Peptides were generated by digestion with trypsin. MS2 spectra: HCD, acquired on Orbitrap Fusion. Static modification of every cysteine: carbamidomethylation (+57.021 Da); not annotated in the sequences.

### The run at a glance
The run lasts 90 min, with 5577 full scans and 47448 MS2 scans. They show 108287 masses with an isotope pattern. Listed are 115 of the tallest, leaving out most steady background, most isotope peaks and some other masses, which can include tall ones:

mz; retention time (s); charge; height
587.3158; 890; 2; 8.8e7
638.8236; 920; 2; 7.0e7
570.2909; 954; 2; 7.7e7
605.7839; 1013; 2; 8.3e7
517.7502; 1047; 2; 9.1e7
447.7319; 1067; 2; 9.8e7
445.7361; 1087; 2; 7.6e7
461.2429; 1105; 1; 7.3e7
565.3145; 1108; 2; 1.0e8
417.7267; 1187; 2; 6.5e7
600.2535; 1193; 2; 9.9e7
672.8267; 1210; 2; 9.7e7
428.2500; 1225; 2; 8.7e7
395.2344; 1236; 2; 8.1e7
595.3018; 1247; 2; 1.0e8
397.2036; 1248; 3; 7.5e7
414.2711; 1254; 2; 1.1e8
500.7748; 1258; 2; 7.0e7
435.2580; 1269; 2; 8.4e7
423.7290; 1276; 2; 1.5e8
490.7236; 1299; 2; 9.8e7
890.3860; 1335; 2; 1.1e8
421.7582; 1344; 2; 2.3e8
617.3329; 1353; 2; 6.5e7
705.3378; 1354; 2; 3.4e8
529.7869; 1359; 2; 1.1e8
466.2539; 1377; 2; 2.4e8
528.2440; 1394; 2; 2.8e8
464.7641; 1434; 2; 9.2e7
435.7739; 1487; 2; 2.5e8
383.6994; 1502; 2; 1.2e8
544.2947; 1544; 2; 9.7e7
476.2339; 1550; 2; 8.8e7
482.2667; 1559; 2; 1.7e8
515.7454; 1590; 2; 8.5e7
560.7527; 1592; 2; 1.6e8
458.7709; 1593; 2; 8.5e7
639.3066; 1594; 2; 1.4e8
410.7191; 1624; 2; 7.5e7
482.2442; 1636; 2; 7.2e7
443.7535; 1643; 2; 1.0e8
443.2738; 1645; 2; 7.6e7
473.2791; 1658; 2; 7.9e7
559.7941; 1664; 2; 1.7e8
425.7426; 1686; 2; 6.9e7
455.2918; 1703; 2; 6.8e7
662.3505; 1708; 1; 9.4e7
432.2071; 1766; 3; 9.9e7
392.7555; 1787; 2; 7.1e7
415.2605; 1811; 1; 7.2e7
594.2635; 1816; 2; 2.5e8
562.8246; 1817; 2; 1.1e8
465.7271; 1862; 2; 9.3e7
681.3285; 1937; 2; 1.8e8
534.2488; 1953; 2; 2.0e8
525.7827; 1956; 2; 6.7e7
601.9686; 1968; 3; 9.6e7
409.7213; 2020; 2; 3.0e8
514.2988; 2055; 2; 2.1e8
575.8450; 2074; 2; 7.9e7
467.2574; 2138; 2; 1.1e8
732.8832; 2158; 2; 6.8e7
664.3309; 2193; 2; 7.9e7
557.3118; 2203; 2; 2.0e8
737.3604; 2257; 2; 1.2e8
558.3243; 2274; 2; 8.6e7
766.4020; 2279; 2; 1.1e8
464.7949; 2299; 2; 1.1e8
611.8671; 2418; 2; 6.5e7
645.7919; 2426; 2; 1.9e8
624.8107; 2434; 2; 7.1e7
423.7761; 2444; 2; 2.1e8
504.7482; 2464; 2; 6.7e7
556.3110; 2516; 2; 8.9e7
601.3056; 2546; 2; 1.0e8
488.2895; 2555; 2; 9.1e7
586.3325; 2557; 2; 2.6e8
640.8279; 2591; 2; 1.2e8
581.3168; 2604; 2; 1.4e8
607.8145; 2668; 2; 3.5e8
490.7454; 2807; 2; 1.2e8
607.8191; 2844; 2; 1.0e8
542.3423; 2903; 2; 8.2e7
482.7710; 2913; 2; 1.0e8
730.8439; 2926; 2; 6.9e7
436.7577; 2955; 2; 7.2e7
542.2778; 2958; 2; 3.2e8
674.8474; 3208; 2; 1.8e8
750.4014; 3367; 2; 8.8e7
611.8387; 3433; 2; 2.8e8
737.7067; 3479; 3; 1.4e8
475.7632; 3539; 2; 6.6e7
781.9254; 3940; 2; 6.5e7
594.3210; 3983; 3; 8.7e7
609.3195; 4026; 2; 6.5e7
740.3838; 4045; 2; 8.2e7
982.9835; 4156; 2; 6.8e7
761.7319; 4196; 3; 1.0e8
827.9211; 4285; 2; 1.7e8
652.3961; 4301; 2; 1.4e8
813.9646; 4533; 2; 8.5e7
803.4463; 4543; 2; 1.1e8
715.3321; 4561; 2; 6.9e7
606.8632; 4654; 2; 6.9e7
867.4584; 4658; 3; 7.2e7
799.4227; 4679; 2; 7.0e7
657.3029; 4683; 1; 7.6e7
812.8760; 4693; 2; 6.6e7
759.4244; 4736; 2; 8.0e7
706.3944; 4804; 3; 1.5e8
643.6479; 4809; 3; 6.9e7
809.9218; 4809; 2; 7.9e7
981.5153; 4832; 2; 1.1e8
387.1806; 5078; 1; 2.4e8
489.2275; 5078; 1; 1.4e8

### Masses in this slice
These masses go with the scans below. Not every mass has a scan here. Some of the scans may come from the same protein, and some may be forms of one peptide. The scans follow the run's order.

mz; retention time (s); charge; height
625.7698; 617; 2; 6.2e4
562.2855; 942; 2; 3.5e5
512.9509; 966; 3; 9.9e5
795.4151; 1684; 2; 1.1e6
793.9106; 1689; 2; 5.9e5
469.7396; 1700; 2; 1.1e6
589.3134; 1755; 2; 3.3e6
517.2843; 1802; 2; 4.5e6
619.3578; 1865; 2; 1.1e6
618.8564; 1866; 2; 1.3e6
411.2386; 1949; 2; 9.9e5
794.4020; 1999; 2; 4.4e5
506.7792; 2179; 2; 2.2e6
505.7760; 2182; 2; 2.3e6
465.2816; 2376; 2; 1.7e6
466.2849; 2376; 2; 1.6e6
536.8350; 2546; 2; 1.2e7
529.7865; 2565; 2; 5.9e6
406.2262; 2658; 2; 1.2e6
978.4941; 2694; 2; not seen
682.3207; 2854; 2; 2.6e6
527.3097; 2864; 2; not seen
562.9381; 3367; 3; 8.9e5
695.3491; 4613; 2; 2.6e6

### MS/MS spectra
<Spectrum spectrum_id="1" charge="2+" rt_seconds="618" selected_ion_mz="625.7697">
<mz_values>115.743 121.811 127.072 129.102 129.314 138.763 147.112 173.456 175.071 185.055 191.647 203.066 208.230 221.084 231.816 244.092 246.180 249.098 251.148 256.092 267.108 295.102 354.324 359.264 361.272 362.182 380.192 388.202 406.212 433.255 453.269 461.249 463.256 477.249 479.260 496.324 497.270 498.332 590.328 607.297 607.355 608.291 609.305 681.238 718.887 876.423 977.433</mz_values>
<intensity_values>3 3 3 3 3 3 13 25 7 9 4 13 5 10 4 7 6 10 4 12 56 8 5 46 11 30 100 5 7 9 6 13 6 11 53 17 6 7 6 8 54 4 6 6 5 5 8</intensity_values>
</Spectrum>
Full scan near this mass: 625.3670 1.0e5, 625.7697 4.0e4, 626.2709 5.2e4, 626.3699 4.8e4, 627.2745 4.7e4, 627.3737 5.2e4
Ranked matches: {"DSADQQEAMQK": "90%"}
Identified fragments:
b2 203.066
y1 147.112
b3-H2O 256.092
y4 477.249
b2-H2O 185.055
y8 977.433
a2 175.071
y3 406.212
y3-H2O 388.202
y1-H2O 129.102

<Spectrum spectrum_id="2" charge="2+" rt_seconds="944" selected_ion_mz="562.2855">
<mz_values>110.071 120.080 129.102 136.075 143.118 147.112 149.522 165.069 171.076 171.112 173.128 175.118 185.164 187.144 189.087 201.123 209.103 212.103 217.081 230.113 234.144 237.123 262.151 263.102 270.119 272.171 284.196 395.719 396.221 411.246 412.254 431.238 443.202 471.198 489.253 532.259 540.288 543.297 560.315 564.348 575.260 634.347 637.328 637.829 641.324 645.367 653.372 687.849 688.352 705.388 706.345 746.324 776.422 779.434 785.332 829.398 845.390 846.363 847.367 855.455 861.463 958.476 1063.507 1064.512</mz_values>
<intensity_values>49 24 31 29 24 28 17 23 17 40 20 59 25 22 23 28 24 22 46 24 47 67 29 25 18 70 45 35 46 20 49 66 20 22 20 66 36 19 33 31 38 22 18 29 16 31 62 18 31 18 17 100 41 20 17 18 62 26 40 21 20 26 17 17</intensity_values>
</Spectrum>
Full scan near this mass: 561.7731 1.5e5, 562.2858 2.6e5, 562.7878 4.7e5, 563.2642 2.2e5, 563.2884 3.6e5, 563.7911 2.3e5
Ranked matches: {"FDAHLEHVR": "99%"}
Identified fragments:
y7²⁺ 431.238
y5 653.372
y1 175.118
imm(H) 110.071
y4 540.288
y6²⁺ 395.719
y8-H2O 958.476
b2 263.102
imm(F) 120.080
b4 471.198
a4 443.202
y3 411.246
y7 861.463

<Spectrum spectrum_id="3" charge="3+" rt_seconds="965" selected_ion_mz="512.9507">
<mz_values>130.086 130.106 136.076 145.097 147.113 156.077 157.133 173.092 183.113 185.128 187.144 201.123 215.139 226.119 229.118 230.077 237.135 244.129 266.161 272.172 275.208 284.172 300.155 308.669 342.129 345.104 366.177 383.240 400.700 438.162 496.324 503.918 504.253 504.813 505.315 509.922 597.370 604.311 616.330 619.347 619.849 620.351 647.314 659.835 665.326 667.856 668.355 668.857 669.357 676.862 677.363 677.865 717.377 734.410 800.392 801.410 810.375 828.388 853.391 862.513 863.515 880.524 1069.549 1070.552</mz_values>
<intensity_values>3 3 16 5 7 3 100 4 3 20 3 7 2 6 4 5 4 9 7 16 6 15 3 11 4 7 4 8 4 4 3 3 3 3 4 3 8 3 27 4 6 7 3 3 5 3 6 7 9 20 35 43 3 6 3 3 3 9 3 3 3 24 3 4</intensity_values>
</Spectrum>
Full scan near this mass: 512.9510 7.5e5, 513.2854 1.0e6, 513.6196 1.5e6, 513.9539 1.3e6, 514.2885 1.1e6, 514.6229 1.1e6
Ranked matches: {"AIDNDKPSVTIVHK": "99%"}
Identified fragments:
a2 157.133
y8 880.524
b2 185.128
y12²⁺ 676.862
y2 284.172
internal DK 244.129
y12-NH3²⁺ 2nd isotope 669.357
y3 383.240
y5 597.370
internal VT 201.123
y2-H2O 266.161
internal DND 345.104
y1 147.113
y12-NH3²⁺ isotope 668.857
y11²⁺ 2nd isotope 620.351
y12-NH3²⁺ 668.355
y11²⁺ isotope 619.849
internal DN 230.077
y11²⁺ 619.347
internal VH 237.135
internal ID 229.118
b3 300.155
internal TI-CO 187.144
y12-H2O²⁺ 667.856
y8-H2O isotope 863.515
internal VT-H2O 183.113
y1-NH3 130.086
y4 496.324
y8-H2O 862.513
y9²⁺ 504.813
internal TI 215.139

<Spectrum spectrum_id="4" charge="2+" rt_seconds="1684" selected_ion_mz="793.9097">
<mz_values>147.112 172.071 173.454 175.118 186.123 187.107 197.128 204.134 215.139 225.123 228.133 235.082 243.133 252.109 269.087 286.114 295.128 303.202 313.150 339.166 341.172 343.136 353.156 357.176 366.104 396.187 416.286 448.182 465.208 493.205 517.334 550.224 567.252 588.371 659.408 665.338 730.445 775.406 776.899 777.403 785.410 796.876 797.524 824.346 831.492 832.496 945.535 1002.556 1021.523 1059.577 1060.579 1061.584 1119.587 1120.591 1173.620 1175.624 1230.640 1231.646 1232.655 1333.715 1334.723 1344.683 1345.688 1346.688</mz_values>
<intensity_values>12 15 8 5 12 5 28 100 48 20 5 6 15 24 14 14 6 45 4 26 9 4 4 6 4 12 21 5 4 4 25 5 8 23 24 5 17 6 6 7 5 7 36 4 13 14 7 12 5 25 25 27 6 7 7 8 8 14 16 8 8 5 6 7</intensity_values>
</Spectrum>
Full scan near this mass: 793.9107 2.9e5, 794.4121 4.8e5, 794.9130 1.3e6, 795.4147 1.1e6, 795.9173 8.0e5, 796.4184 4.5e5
Ranked matches: {"ELNGNGGNTAAATLVGK": "99%"}
Identified fragments:
y2 204.134
a2 215.139
y3 303.202
y12 2nd isotope 1061.584
b3-H2O 339.166
y12 isotope 1060.579
y5 517.334
y12 1059.577
y7 659.408
y6 588.371
y4 416.286
b2-H2O 225.123
y8 730.445
b2 243.133
internal NG 172.071
internal NGN 286.114
y9 831.492
y1 147.112
b4-H2O 396.187
y11 1002.556
y2-H2O 186.123
y14 1230.640
b6-H2O 567.252
y10 945.535
y13 1173.620
y15 2nd isotope 1346.688
b3 357.176
y15 isotope 1345.688
internal LN 228.133
y15 1344.683
y2-NH3 187.107
internal NGNG 343.136

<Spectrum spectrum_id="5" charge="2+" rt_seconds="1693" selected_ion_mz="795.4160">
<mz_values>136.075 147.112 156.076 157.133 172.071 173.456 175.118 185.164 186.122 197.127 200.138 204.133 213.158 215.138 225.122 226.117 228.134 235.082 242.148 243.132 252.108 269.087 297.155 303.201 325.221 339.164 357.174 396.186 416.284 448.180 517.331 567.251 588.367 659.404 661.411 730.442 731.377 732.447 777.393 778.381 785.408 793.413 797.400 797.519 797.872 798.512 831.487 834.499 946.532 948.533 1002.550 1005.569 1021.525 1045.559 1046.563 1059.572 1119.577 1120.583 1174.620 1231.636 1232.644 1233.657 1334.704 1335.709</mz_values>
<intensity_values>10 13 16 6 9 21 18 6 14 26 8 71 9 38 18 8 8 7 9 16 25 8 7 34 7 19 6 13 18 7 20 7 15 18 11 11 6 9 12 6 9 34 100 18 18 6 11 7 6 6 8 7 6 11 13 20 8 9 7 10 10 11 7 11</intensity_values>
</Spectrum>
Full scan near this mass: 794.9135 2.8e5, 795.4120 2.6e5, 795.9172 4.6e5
Ranked matches: {"ELNGNGGNTAAATLVGK picked at isotope +3": "99%"}
Identified fragments:
y2 204.133
a2 215.138
y3 303.201
y5 517.331
y12 1059.572
b3-H2O 339.164
b2-H2O 225.122
y4 416.284
y7 659.404
b2 243.132
y6 588.367
y2-H2O 186.122
y1 147.112
b4-H2O 396.186
y8 730.442
y9 831.487
y11 1002.550
b6-H2O 567.251
b3 357.174

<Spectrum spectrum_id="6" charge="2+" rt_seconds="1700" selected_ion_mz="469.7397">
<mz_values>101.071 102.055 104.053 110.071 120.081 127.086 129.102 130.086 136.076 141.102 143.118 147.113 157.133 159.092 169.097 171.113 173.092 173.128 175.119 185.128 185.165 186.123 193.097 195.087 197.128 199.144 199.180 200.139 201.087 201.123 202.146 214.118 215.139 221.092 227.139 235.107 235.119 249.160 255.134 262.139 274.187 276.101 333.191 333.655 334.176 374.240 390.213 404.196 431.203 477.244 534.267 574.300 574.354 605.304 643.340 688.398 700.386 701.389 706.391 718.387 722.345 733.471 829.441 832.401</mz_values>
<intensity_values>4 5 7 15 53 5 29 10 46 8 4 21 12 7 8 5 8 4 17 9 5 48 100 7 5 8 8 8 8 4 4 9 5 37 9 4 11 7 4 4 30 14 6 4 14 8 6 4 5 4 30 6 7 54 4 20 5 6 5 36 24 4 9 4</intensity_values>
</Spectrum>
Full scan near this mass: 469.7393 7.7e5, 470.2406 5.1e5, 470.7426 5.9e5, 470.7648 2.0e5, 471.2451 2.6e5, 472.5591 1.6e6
Ranked matches: {"GYLAGSGWK": "99%"}
Identified fragments:
a2 193.097
y6 605.304
imm(Y) 136.076
b2 221.092
y7 718.387
y5 534.267
y1-H2O 129.102
y1 147.113
b3 334.176
internal LA-CO 157.133
y1-NH3 130.086
internal LA 185.128
imm(W) 159.092
y3 390.213
y2 333.191
y4 477.244

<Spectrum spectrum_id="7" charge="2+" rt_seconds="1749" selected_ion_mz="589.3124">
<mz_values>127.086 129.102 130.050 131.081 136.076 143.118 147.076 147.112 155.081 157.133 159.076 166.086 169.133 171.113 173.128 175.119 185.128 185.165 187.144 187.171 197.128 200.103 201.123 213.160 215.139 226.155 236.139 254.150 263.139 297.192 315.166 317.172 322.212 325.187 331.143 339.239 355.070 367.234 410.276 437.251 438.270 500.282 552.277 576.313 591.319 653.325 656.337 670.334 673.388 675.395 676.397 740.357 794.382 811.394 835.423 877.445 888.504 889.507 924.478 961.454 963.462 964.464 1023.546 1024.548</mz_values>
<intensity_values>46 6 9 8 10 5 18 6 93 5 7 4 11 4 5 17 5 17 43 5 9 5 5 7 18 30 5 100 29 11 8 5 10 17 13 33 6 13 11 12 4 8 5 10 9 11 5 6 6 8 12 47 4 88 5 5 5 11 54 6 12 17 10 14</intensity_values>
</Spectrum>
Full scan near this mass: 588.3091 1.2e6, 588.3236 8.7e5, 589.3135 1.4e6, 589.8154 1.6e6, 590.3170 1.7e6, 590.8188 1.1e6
Ranked matches: {"GPVIASTDYVR": "99%"}
Identified fragments:
b3 254.150
b2 155.081
y7 811.394
y8 924.478
y6 740.357
a2 127.086
a4 339.239
a3 226.155
internal YV 263.139
internal VI-CO 185.165
y1 175.119
b4 367.234
y3 437.251
internal PV-CO 169.133
a5 410.276
y5 653.325
y9 1023.546
imm(Y) 136.076
internal PV 197.128
internal AS-CO 131.081
internal VI 213.160
internal AS 159.076
internal IA 185.128
internal IA-CO 157.133
y4 552.277
b3-H2O 236.139
b5 438.270

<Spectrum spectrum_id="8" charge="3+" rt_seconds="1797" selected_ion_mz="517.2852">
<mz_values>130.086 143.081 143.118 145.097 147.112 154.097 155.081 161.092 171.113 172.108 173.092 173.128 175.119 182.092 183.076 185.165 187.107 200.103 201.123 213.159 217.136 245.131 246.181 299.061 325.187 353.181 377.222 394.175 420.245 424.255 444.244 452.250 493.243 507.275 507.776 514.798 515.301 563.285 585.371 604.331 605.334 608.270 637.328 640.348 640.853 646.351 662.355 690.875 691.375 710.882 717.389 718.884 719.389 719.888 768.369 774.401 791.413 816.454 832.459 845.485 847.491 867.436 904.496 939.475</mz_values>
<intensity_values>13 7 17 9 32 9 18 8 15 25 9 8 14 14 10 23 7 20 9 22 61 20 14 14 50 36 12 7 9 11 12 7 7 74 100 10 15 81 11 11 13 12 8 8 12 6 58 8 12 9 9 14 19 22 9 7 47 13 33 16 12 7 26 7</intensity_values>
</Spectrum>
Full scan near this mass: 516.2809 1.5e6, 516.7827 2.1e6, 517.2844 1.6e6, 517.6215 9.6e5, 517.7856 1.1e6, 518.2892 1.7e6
Ranked matches: {"LNLGYATVTSPISGR picked at isotope +1": "25%"}
Identified fragments:
b8 832.459
y1 175.119
y8 816.454
y7 717.389

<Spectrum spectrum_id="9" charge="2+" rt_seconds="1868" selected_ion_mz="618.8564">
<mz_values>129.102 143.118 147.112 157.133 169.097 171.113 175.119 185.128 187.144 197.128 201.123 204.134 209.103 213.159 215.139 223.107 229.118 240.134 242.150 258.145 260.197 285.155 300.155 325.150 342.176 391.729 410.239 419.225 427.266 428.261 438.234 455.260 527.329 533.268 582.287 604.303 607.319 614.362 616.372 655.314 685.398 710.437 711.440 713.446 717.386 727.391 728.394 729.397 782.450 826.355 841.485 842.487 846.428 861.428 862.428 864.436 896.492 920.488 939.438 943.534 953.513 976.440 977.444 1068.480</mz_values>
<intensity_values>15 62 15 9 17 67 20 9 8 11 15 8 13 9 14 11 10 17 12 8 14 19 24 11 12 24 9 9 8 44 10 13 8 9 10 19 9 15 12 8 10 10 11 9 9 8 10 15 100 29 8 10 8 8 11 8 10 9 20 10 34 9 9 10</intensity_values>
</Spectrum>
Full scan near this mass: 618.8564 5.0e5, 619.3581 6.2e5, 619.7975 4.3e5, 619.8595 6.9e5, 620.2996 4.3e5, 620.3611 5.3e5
Ranked matches: {"VAIGNPASVPVGR": "99%"}
Identified fragments:
y8 782.450
b2 171.113
a2 143.118
y4 428.261
y10 953.513
y8²⁺ 391.729
y1 175.119
internal IGN 285.155
internal ASV-H2O 240.134
internal PA 169.097
y6 614.362
b5 455.260
internal AIG 242.150
internal VP 197.128
b5-NH3 438.234
y9 896.492
y7 685.398
internal AI 185.128
internal AI-CO 157.133
y5 527.329
a5 427.266
internal ASV 258.145

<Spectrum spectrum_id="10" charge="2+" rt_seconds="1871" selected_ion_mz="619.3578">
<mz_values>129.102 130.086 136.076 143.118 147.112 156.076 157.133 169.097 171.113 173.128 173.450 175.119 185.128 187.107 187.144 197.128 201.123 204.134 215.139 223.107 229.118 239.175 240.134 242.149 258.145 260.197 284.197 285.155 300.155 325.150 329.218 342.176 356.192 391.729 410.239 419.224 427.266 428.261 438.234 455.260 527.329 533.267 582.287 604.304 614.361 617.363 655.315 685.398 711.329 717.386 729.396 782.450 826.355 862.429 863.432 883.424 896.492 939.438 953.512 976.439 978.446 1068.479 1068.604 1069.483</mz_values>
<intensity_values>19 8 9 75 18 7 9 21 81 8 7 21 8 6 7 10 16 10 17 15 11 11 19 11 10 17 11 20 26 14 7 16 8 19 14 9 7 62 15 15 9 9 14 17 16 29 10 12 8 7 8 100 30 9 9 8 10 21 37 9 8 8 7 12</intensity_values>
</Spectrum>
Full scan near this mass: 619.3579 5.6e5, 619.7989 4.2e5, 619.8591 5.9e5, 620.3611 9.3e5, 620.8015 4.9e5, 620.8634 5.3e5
Ranked matches: {"VAIGNPASVPVGR picked at isotope +1": "99%"}
Identified fragments:
y8 782.450
b2 171.113
a2 143.118
y4 428.261
y10 953.512
y1 175.119
internal PA 169.097
internal IGN 285.155
y8²⁺ 391.729
internal ASV-H2O 240.134
y6 614.361
b5-NH3 438.234
b5 455.260
y7 685.398
internal AIG 242.149
b3 284.197
internal VP 197.128
y9 896.492
internal ASV 258.145
internal AI-CO 157.133
y5 527.329
internal AIGN 356.192
internal AI 185.128
a5 427.266
internal SV 187.107

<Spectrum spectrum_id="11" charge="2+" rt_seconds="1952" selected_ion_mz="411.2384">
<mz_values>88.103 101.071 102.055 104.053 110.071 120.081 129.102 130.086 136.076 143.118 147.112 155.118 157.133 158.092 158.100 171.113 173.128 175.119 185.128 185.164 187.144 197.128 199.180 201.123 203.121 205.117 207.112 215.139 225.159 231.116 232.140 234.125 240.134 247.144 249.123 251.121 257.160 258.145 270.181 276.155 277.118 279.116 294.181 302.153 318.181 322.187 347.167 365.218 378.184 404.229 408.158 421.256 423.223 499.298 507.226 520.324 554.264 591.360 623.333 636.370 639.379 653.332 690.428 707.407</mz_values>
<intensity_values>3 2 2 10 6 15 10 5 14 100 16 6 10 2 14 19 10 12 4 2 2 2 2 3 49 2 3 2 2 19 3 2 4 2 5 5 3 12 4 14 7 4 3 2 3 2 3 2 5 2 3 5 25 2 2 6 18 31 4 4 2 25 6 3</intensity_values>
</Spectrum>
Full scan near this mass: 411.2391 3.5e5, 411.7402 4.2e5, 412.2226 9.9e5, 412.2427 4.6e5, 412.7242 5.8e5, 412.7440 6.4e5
Ranked matches: {"MVAVFVR": "99%"}
Identified fragments:
a2 203.121
y5 591.360
b2 231.116
imm(F) 120.081
y1 175.119
imm(M) 104.053
y6 690.428
y4 520.324
y3 421.256
internal AVF 318.181
y2-NH3 257.160
y3-NH3 404.229
b3 302.153
y1-NH3 158.092
Probably co-isolated: GIVMFEK, 2+, precursor 412.22. Ions: y1 147.112, b2 171.113, b3 270.181, y2 276.155, y3 423.223, y4 554.264, y5 653.332

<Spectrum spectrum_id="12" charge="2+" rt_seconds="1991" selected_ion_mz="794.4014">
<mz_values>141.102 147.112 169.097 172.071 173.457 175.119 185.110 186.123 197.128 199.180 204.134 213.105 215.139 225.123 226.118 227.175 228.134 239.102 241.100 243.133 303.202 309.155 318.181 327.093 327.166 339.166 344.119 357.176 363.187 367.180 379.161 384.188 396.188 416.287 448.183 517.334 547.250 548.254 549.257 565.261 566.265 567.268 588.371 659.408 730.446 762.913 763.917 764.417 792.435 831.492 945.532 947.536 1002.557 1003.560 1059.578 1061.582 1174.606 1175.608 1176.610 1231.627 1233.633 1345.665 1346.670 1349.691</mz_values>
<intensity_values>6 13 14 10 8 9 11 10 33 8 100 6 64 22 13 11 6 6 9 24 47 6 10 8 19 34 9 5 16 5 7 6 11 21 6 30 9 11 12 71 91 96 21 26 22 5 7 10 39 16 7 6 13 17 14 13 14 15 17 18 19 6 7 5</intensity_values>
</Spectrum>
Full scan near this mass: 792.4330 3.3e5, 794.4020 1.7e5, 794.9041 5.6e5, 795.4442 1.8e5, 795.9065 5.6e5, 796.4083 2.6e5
Relative to scan 4, this peptide measures about 0.98 Da heavier. Shared peaks include scan 4's y5, y6, y7, y8, y9, y10, y11 and y12. Moved by the same mass: that scan's y13 to 1174.606, y14 to 1231.627, y15 to 1345.665.
Ranked matches: {"ELNGN(deam)GGNTAAATLVGK": "99%"}
Identified fragments:
y2 204.134
a2 215.139
y3 303.202
b3-H2O 339.166
y5 517.334
y7 659.408
b2 243.133
b2-H2O 225.123
y8 730.446
y4 416.287
y6 588.371
y14 1231.627
y13 2nd isotope 1176.610
y9 831.492
y13 isotope 1175.608
y12 1059.578
y13 1174.606
y1 147.112
y11 1002.557
b4-H2O 396.188
y2-H2O 186.123
internal NG 172.071
internal NGN(deam)G 344.119
y10 945.532
y15 isotope 1346.670
y15 1345.665
internal LN 228.134
b3 357.176

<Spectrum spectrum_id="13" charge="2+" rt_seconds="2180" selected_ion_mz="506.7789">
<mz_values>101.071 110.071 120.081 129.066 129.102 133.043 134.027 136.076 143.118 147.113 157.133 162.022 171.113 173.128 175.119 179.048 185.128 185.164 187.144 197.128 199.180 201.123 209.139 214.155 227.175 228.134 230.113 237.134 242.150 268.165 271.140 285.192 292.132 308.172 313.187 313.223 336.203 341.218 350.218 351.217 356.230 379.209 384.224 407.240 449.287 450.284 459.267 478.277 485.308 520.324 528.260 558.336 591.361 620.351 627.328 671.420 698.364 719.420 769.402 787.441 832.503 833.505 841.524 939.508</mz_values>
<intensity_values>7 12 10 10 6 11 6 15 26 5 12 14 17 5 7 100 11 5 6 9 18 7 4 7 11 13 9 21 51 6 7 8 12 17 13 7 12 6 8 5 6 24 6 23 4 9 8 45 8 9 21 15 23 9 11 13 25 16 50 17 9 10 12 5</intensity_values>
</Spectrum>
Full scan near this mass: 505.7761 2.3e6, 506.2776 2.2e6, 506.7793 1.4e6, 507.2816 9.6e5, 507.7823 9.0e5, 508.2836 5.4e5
Ranked matches: {"AGIAAVHVIC picked at isotope +2": "99%"}
Identified fragments:
y1 179.048
b3 242.150
y7 769.402
y6 698.364
internal AAVH 379.209
internal AVHV 407.240
y4 528.260
internal AVH 308.172
b8 719.420
b4 313.187
internal VHV 336.203
imm(H) 110.071
y2 292.132
y5 627.328
imm(C(cam)) 133.043
b2 129.066
b9 isotope 833.505
b9 832.503
b7 620.351
internal HVI 350.218
a4 285.192
a2 101.071
a3 214.155
b5 384.224
a5 356.230
y9 939.508
internal VHVI 449.287

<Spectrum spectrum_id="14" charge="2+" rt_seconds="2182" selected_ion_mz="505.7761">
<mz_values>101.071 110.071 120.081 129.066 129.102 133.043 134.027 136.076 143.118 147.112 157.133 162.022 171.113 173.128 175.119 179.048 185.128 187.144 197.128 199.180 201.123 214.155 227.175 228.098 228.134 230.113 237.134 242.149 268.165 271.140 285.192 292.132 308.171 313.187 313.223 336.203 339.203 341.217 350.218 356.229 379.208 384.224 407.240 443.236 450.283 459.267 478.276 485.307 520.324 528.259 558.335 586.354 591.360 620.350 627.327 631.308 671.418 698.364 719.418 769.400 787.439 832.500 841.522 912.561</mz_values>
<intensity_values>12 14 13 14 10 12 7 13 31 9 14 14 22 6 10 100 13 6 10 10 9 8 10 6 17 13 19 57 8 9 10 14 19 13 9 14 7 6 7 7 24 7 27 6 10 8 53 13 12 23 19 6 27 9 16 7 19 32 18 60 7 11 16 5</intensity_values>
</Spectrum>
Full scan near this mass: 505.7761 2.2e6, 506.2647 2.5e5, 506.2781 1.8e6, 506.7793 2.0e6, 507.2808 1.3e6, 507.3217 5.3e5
Ranked matches: {"AGIAAVHVIC": "99%"}
Identified fragments:
y1 179.048
y7 769.400
b3 242.149
y6 698.364
internal AVHV 407.240
internal AAVH 379.208
y4 528.259
internal AVH 308.171
b8 719.418
y5 627.327
b2 129.066
y2 292.132
internal VHV 336.203
imm(H) 110.071
b4 313.187
a2 101.071
imm(C(cam)) 133.043
b9 832.500
a4 285.192
b7 620.350
a3 214.155
internal HVI 350.218
b5 384.224
a5 356.229

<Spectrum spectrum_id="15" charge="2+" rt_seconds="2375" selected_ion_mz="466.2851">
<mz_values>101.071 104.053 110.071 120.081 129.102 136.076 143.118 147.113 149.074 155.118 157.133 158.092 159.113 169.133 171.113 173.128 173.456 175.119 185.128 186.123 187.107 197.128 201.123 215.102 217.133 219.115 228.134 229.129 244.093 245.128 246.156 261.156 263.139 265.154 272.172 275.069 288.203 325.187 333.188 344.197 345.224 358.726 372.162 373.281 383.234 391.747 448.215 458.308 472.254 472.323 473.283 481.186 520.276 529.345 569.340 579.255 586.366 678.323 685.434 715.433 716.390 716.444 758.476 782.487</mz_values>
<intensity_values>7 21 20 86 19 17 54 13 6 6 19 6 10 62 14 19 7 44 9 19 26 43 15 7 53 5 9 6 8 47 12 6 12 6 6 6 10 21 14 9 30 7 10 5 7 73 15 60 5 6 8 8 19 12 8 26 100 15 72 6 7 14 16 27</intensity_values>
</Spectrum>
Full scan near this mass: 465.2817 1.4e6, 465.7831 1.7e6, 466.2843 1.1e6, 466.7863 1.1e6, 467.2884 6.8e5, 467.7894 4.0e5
Ranked matches: {"FPVQLVAR picked at isotope +2": "99%"}
Identified fragments:
y5 586.366
imm(F) 120.081
y7²⁺ 391.747
y6 685.434
internal PV-CO 169.133
y4 458.308
internal VA-CO 143.118
a2 217.133
b2 245.128
y1 175.119
internal PV 197.128
y3 345.224
y7 782.487
internal PVQ 325.187
internal VA 171.113
y2 246.156
b3 344.197
internal VQ 228.134
y5-NH3 569.340
y7-NH3²⁺ 383.234
imm(Q) 101.071
y1-NH3 158.092
y2-NH3 229.129
b4 472.254

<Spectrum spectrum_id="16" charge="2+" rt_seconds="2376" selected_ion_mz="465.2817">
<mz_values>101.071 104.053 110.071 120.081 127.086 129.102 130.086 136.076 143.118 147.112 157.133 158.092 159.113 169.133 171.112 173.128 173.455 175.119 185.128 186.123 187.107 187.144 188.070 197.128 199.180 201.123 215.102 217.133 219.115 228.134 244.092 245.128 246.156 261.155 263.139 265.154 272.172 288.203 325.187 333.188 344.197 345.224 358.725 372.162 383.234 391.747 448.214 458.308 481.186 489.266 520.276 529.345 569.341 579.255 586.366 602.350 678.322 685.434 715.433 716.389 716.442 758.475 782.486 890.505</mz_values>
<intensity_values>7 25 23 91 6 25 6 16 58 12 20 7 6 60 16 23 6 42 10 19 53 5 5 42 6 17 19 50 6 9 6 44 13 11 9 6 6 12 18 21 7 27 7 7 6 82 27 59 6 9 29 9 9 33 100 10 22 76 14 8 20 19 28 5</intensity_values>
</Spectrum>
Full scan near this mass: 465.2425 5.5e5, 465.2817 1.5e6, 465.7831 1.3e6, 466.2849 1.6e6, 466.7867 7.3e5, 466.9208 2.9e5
Ranked matches: {"FPVQLVAR": "99%"}
Identified fragments:
y5 586.366
imm(F) 120.081
y7²⁺ 391.747
y6 685.434
internal PV-CO 169.133
y4 458.308
internal VA-CO 143.118
a2 217.133
b2 245.128
y1 175.119
internal PV 197.128
y7 782.486
y3 345.224
internal PVQ 325.187
internal VA 171.112
y2 246.156
internal VQ 228.134
y5-NH3 569.341
b3 344.197
imm(Q) 101.071
y1-NH3 158.092
y7-NH3²⁺ 383.234

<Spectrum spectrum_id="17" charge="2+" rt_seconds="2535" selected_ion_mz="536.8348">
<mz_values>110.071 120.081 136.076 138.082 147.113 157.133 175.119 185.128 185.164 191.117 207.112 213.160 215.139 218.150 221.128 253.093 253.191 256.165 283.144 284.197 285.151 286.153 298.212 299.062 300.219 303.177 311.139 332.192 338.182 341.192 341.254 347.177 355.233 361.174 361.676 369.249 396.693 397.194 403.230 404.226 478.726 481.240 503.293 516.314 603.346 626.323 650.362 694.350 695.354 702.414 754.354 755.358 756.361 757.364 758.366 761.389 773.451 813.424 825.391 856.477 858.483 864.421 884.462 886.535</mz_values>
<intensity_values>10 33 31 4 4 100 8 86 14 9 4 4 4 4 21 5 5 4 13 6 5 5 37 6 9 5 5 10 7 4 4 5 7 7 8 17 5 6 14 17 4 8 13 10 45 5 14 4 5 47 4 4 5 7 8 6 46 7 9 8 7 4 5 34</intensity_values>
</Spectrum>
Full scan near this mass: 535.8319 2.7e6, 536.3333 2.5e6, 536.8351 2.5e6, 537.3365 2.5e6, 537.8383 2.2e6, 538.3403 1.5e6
Ranked matches: {"ALLAVSPKSGK picked at isotope +2": "50%", "ALLVASPKSGK picked at isotope +2": "25%"}
These differ by one swap of neighbours.
Identified fragments for the first candidate:
a2 157.133
b2 185.128
y7 702.414
y8 773.451
y6 603.346
b3 298.212
y9 886.535
b4 369.249
y5 516.314
internal LAV 284.197
y1 147.113
a4 341.254

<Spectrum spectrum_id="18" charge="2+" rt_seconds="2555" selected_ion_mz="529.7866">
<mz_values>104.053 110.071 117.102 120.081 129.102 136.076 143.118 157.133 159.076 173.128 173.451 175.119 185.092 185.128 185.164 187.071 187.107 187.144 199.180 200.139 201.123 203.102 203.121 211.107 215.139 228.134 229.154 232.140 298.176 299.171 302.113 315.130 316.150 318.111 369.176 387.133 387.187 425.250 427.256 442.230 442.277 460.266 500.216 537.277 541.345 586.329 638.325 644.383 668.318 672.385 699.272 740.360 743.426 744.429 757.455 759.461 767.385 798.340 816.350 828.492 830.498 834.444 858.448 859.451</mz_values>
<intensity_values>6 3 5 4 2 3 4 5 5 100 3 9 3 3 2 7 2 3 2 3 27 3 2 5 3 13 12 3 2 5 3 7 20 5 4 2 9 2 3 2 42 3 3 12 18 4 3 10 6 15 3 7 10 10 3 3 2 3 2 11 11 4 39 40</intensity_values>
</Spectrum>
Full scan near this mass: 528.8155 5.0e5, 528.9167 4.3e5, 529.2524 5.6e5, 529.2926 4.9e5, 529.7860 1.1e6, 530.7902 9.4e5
Ranked matches: {"SIDAMVPIGR": "99%"}
Identified fragments:
a2 173.128
y4 442.277
y8 isotope 859.451
y8 858.448
b2 201.123
b3 316.150
y5 541.345
y6 672.385
y7 743.426
y1 175.119
b4 387.187
internal DA 187.071
imm(M) 104.053
internal DA-CO 159.076
internal DAM 318.111
b4-H2O 369.176
y2 232.140
b5-H2O 500.216
y4-NH3 425.250

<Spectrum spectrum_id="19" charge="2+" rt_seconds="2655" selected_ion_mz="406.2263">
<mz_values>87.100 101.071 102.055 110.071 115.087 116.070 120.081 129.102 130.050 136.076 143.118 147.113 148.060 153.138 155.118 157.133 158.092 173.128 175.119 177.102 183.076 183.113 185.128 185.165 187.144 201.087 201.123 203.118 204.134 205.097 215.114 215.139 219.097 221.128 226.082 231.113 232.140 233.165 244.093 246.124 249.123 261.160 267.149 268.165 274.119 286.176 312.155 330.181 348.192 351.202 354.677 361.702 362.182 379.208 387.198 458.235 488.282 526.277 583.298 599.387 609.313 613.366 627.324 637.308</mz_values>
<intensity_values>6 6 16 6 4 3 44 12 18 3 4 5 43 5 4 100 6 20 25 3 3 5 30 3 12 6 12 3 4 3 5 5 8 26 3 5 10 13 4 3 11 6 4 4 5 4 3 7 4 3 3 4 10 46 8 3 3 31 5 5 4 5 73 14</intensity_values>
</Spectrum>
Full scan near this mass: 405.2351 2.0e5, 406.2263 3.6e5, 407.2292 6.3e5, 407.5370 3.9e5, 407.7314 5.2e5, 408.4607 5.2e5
Ranked matches: {"ALTFFGR": "99%"}
Identified fragments:
a2 157.133
y5 627.324
y3 379.208
imm(F) 120.081
y4 526.277
b2 185.128
internal TF-CO 221.128
y1 175.119
internal LT-CO 187.144
internal TF 249.123
y2 232.140
y3-NH3 362.182
y1-NH3 158.092
internal TF-H2O 231.113
y2-NH3 215.114
internal LT 215.139
b3-H2O 268.165
y6-H2O²⁺ 361.702
y5-H2O 609.313
b3 286.176
internal FG 205.097
internal FG-CO 177.102

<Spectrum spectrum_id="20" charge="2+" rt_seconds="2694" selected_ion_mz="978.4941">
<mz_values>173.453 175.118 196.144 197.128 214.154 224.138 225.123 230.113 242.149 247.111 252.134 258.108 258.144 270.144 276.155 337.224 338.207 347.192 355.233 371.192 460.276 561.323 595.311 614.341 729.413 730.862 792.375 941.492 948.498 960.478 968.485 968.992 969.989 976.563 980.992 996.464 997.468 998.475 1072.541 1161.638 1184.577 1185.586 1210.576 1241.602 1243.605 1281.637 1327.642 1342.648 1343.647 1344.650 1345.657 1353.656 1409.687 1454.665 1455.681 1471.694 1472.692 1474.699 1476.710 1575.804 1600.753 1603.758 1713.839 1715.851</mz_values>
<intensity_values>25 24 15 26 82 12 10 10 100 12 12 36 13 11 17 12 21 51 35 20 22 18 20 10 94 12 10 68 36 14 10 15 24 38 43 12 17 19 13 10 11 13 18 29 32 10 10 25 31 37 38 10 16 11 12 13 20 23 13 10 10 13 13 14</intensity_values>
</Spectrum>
Ranked matches: {"QILQETGNEPDPATLAEK picked at isotope +2": "99%"}
Identified fragments:
b2 242.149
y7 729.413
a2 214.154
y9 941.492
y3 347.192
y13 3rd isotope 1345.657
y13 2nd isotope 1344.650
internal QE 258.108
b3 355.233
y13 isotope 1343.647
y12 1241.602
y13 1342.648
y4 460.276
b3-NH3 338.207
y14 isotope 1472.692
b5-NH3 595.311
internal LQE 371.192
b9-NH3 2nd isotope 998.475
y5 561.323
b9-NH3 isotope 997.468
y2 276.155
p-H2O²⁺ isotope 968.992
y2-H2O 258.144
y11 isotope 1185.586
y14 1471.694
internal PAT-H2O 252.134
b2-H2O 224.138
b9-NH3 996.464
b3-H2O 337.224
y14-NH3 isotope 1455.681
y11 1184.577
y14-NH3 1454.665
internal PAT 270.144
p-H2O²⁺ 968.485
b2-NH3 225.123
internal QE-CO 230.113

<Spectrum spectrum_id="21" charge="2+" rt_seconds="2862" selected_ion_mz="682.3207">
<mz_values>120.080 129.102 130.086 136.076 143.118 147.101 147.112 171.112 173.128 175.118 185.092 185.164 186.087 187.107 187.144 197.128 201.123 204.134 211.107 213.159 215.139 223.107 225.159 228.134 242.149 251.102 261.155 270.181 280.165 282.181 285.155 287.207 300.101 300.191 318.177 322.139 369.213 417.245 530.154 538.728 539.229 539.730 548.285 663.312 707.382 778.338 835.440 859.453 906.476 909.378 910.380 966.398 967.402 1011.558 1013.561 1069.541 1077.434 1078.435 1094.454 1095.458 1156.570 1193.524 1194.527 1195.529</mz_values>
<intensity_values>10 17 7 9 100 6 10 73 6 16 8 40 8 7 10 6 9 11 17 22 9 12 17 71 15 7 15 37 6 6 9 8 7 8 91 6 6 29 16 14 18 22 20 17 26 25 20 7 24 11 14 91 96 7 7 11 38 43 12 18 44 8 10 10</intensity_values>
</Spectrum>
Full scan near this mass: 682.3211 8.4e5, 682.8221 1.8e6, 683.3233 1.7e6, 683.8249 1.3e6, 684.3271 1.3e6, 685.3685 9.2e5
Ranked matches: {"GIVQGMDDMVGGGK": "99%"}
Identified fragments:
a2 143.118
y10 isotope 967.402
y10 966.398
y4 318.177
b2 171.112
internal VQ 228.134
y11-NH3 isotope 1078.435
internal IV-CO 185.164
y11-NH3 1077.434
b3 270.181
y5 417.245
y8 778.338
internal IV 213.159
y11-H2O²⁺ 2nd isotope 539.730
y6 548.285
y11-H2O²⁺ isotope 539.229
y7 663.312
y1-H2O 129.102
y3 261.155
y11-H2O²⁺ 538.728
y11 1094.454
y2 204.134
y9 909.378
y12 2nd isotope 1195.529
y1 147.112
y12 isotope 1194.527
internal VQG 285.155
y12 1193.524
internal QG 186.087
y1-NH3 130.086
y2-NH3 187.107

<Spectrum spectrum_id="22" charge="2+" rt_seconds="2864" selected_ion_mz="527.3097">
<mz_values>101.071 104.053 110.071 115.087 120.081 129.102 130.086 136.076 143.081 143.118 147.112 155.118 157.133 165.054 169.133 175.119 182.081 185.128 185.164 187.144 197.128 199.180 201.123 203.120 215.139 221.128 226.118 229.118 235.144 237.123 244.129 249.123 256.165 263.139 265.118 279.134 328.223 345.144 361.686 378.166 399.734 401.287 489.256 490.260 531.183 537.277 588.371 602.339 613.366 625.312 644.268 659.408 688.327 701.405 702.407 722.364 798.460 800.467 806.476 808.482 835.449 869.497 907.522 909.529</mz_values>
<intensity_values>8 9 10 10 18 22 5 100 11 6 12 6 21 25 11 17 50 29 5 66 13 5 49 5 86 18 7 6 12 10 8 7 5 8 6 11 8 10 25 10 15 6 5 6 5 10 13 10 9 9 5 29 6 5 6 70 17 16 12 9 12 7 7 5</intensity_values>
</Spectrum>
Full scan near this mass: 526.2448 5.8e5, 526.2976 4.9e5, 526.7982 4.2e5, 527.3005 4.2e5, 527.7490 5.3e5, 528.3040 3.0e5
Ranked matches: {"ALAPVLWQR": "80%"}
Identified fragments:
b2 185.128
a2 157.133
y1 175.119
y6 798.460
y6²⁺ 399.734
y4 602.339
imm(Q) 101.071
y7 869.497
y5 701.405
y3 489.256
b3 256.165

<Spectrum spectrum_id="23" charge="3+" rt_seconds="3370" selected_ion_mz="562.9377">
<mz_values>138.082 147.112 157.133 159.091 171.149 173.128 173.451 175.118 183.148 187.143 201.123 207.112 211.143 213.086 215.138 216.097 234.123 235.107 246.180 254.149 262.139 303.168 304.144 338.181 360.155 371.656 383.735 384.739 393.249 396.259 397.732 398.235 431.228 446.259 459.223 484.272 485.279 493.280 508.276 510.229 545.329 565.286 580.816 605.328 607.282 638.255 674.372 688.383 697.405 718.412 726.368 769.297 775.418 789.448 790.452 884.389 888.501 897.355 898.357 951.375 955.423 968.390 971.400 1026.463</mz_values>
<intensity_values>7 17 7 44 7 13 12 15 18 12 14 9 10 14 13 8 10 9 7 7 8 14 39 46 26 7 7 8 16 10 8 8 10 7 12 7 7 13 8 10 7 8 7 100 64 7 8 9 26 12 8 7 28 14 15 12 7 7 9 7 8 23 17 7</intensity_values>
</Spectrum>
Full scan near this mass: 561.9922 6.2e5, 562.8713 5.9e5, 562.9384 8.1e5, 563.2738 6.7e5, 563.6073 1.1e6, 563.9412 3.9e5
Ranked matches: {"YSHSYMQALPDFVK picked at isotope +1": "99%"}
Identified fragments:
y5 605.328
internal PDF 360.155
b8 968.390
y1 147.112
y3 393.249
y7 isotope 790.452
y5²⁺ 303.168
y7 789.448
internal PDFV 459.223
y6 718.412
b7 isotope 898.357
y4 508.276
b7 897.355
b5 638.255
b6 769.297
y2 246.180

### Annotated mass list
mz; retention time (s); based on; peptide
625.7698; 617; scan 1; DSADQQEAMQK
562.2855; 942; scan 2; FDAHLEHVR
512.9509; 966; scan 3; AIDNDKPSVTIVHK
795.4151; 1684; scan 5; ELNGNGGNTAAATLVGK picked at isotope +3
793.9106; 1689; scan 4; ELNGNGGNTAAATLVGK
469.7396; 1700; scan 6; GYLAGSGWK
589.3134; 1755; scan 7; GPVIASTDYVR
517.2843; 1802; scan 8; LNLGYATVTSPISGR picked at isotope +1 (only a guess)
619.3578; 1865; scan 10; VAIGNPASVPVGR picked at isotope +1
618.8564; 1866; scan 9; VAIGNPASVPVGR
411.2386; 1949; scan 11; MVAVFVR
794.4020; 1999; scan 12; ELNGN(deam)GGNTAAATLVGK
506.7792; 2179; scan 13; AGIAAVHVIC picked at isotope +2
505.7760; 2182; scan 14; AGIAAVHVIC
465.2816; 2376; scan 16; FPVQLVAR
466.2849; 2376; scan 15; FPVQLVAR picked at isotope +2
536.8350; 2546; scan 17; ALLAVSPKSGK picked at isotope +2 (uncertain)
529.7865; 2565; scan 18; SIDAMVPIGR
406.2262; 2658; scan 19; ALTFFGR
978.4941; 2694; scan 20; QILQETGNEPDPATLAEK picked at isotope +2
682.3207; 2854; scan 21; GIVQGMDDMVGGGK
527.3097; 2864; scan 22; ALAPVLWQR (uncertain)
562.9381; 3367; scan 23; YSHSYMQALPDFVK picked at isotope +1
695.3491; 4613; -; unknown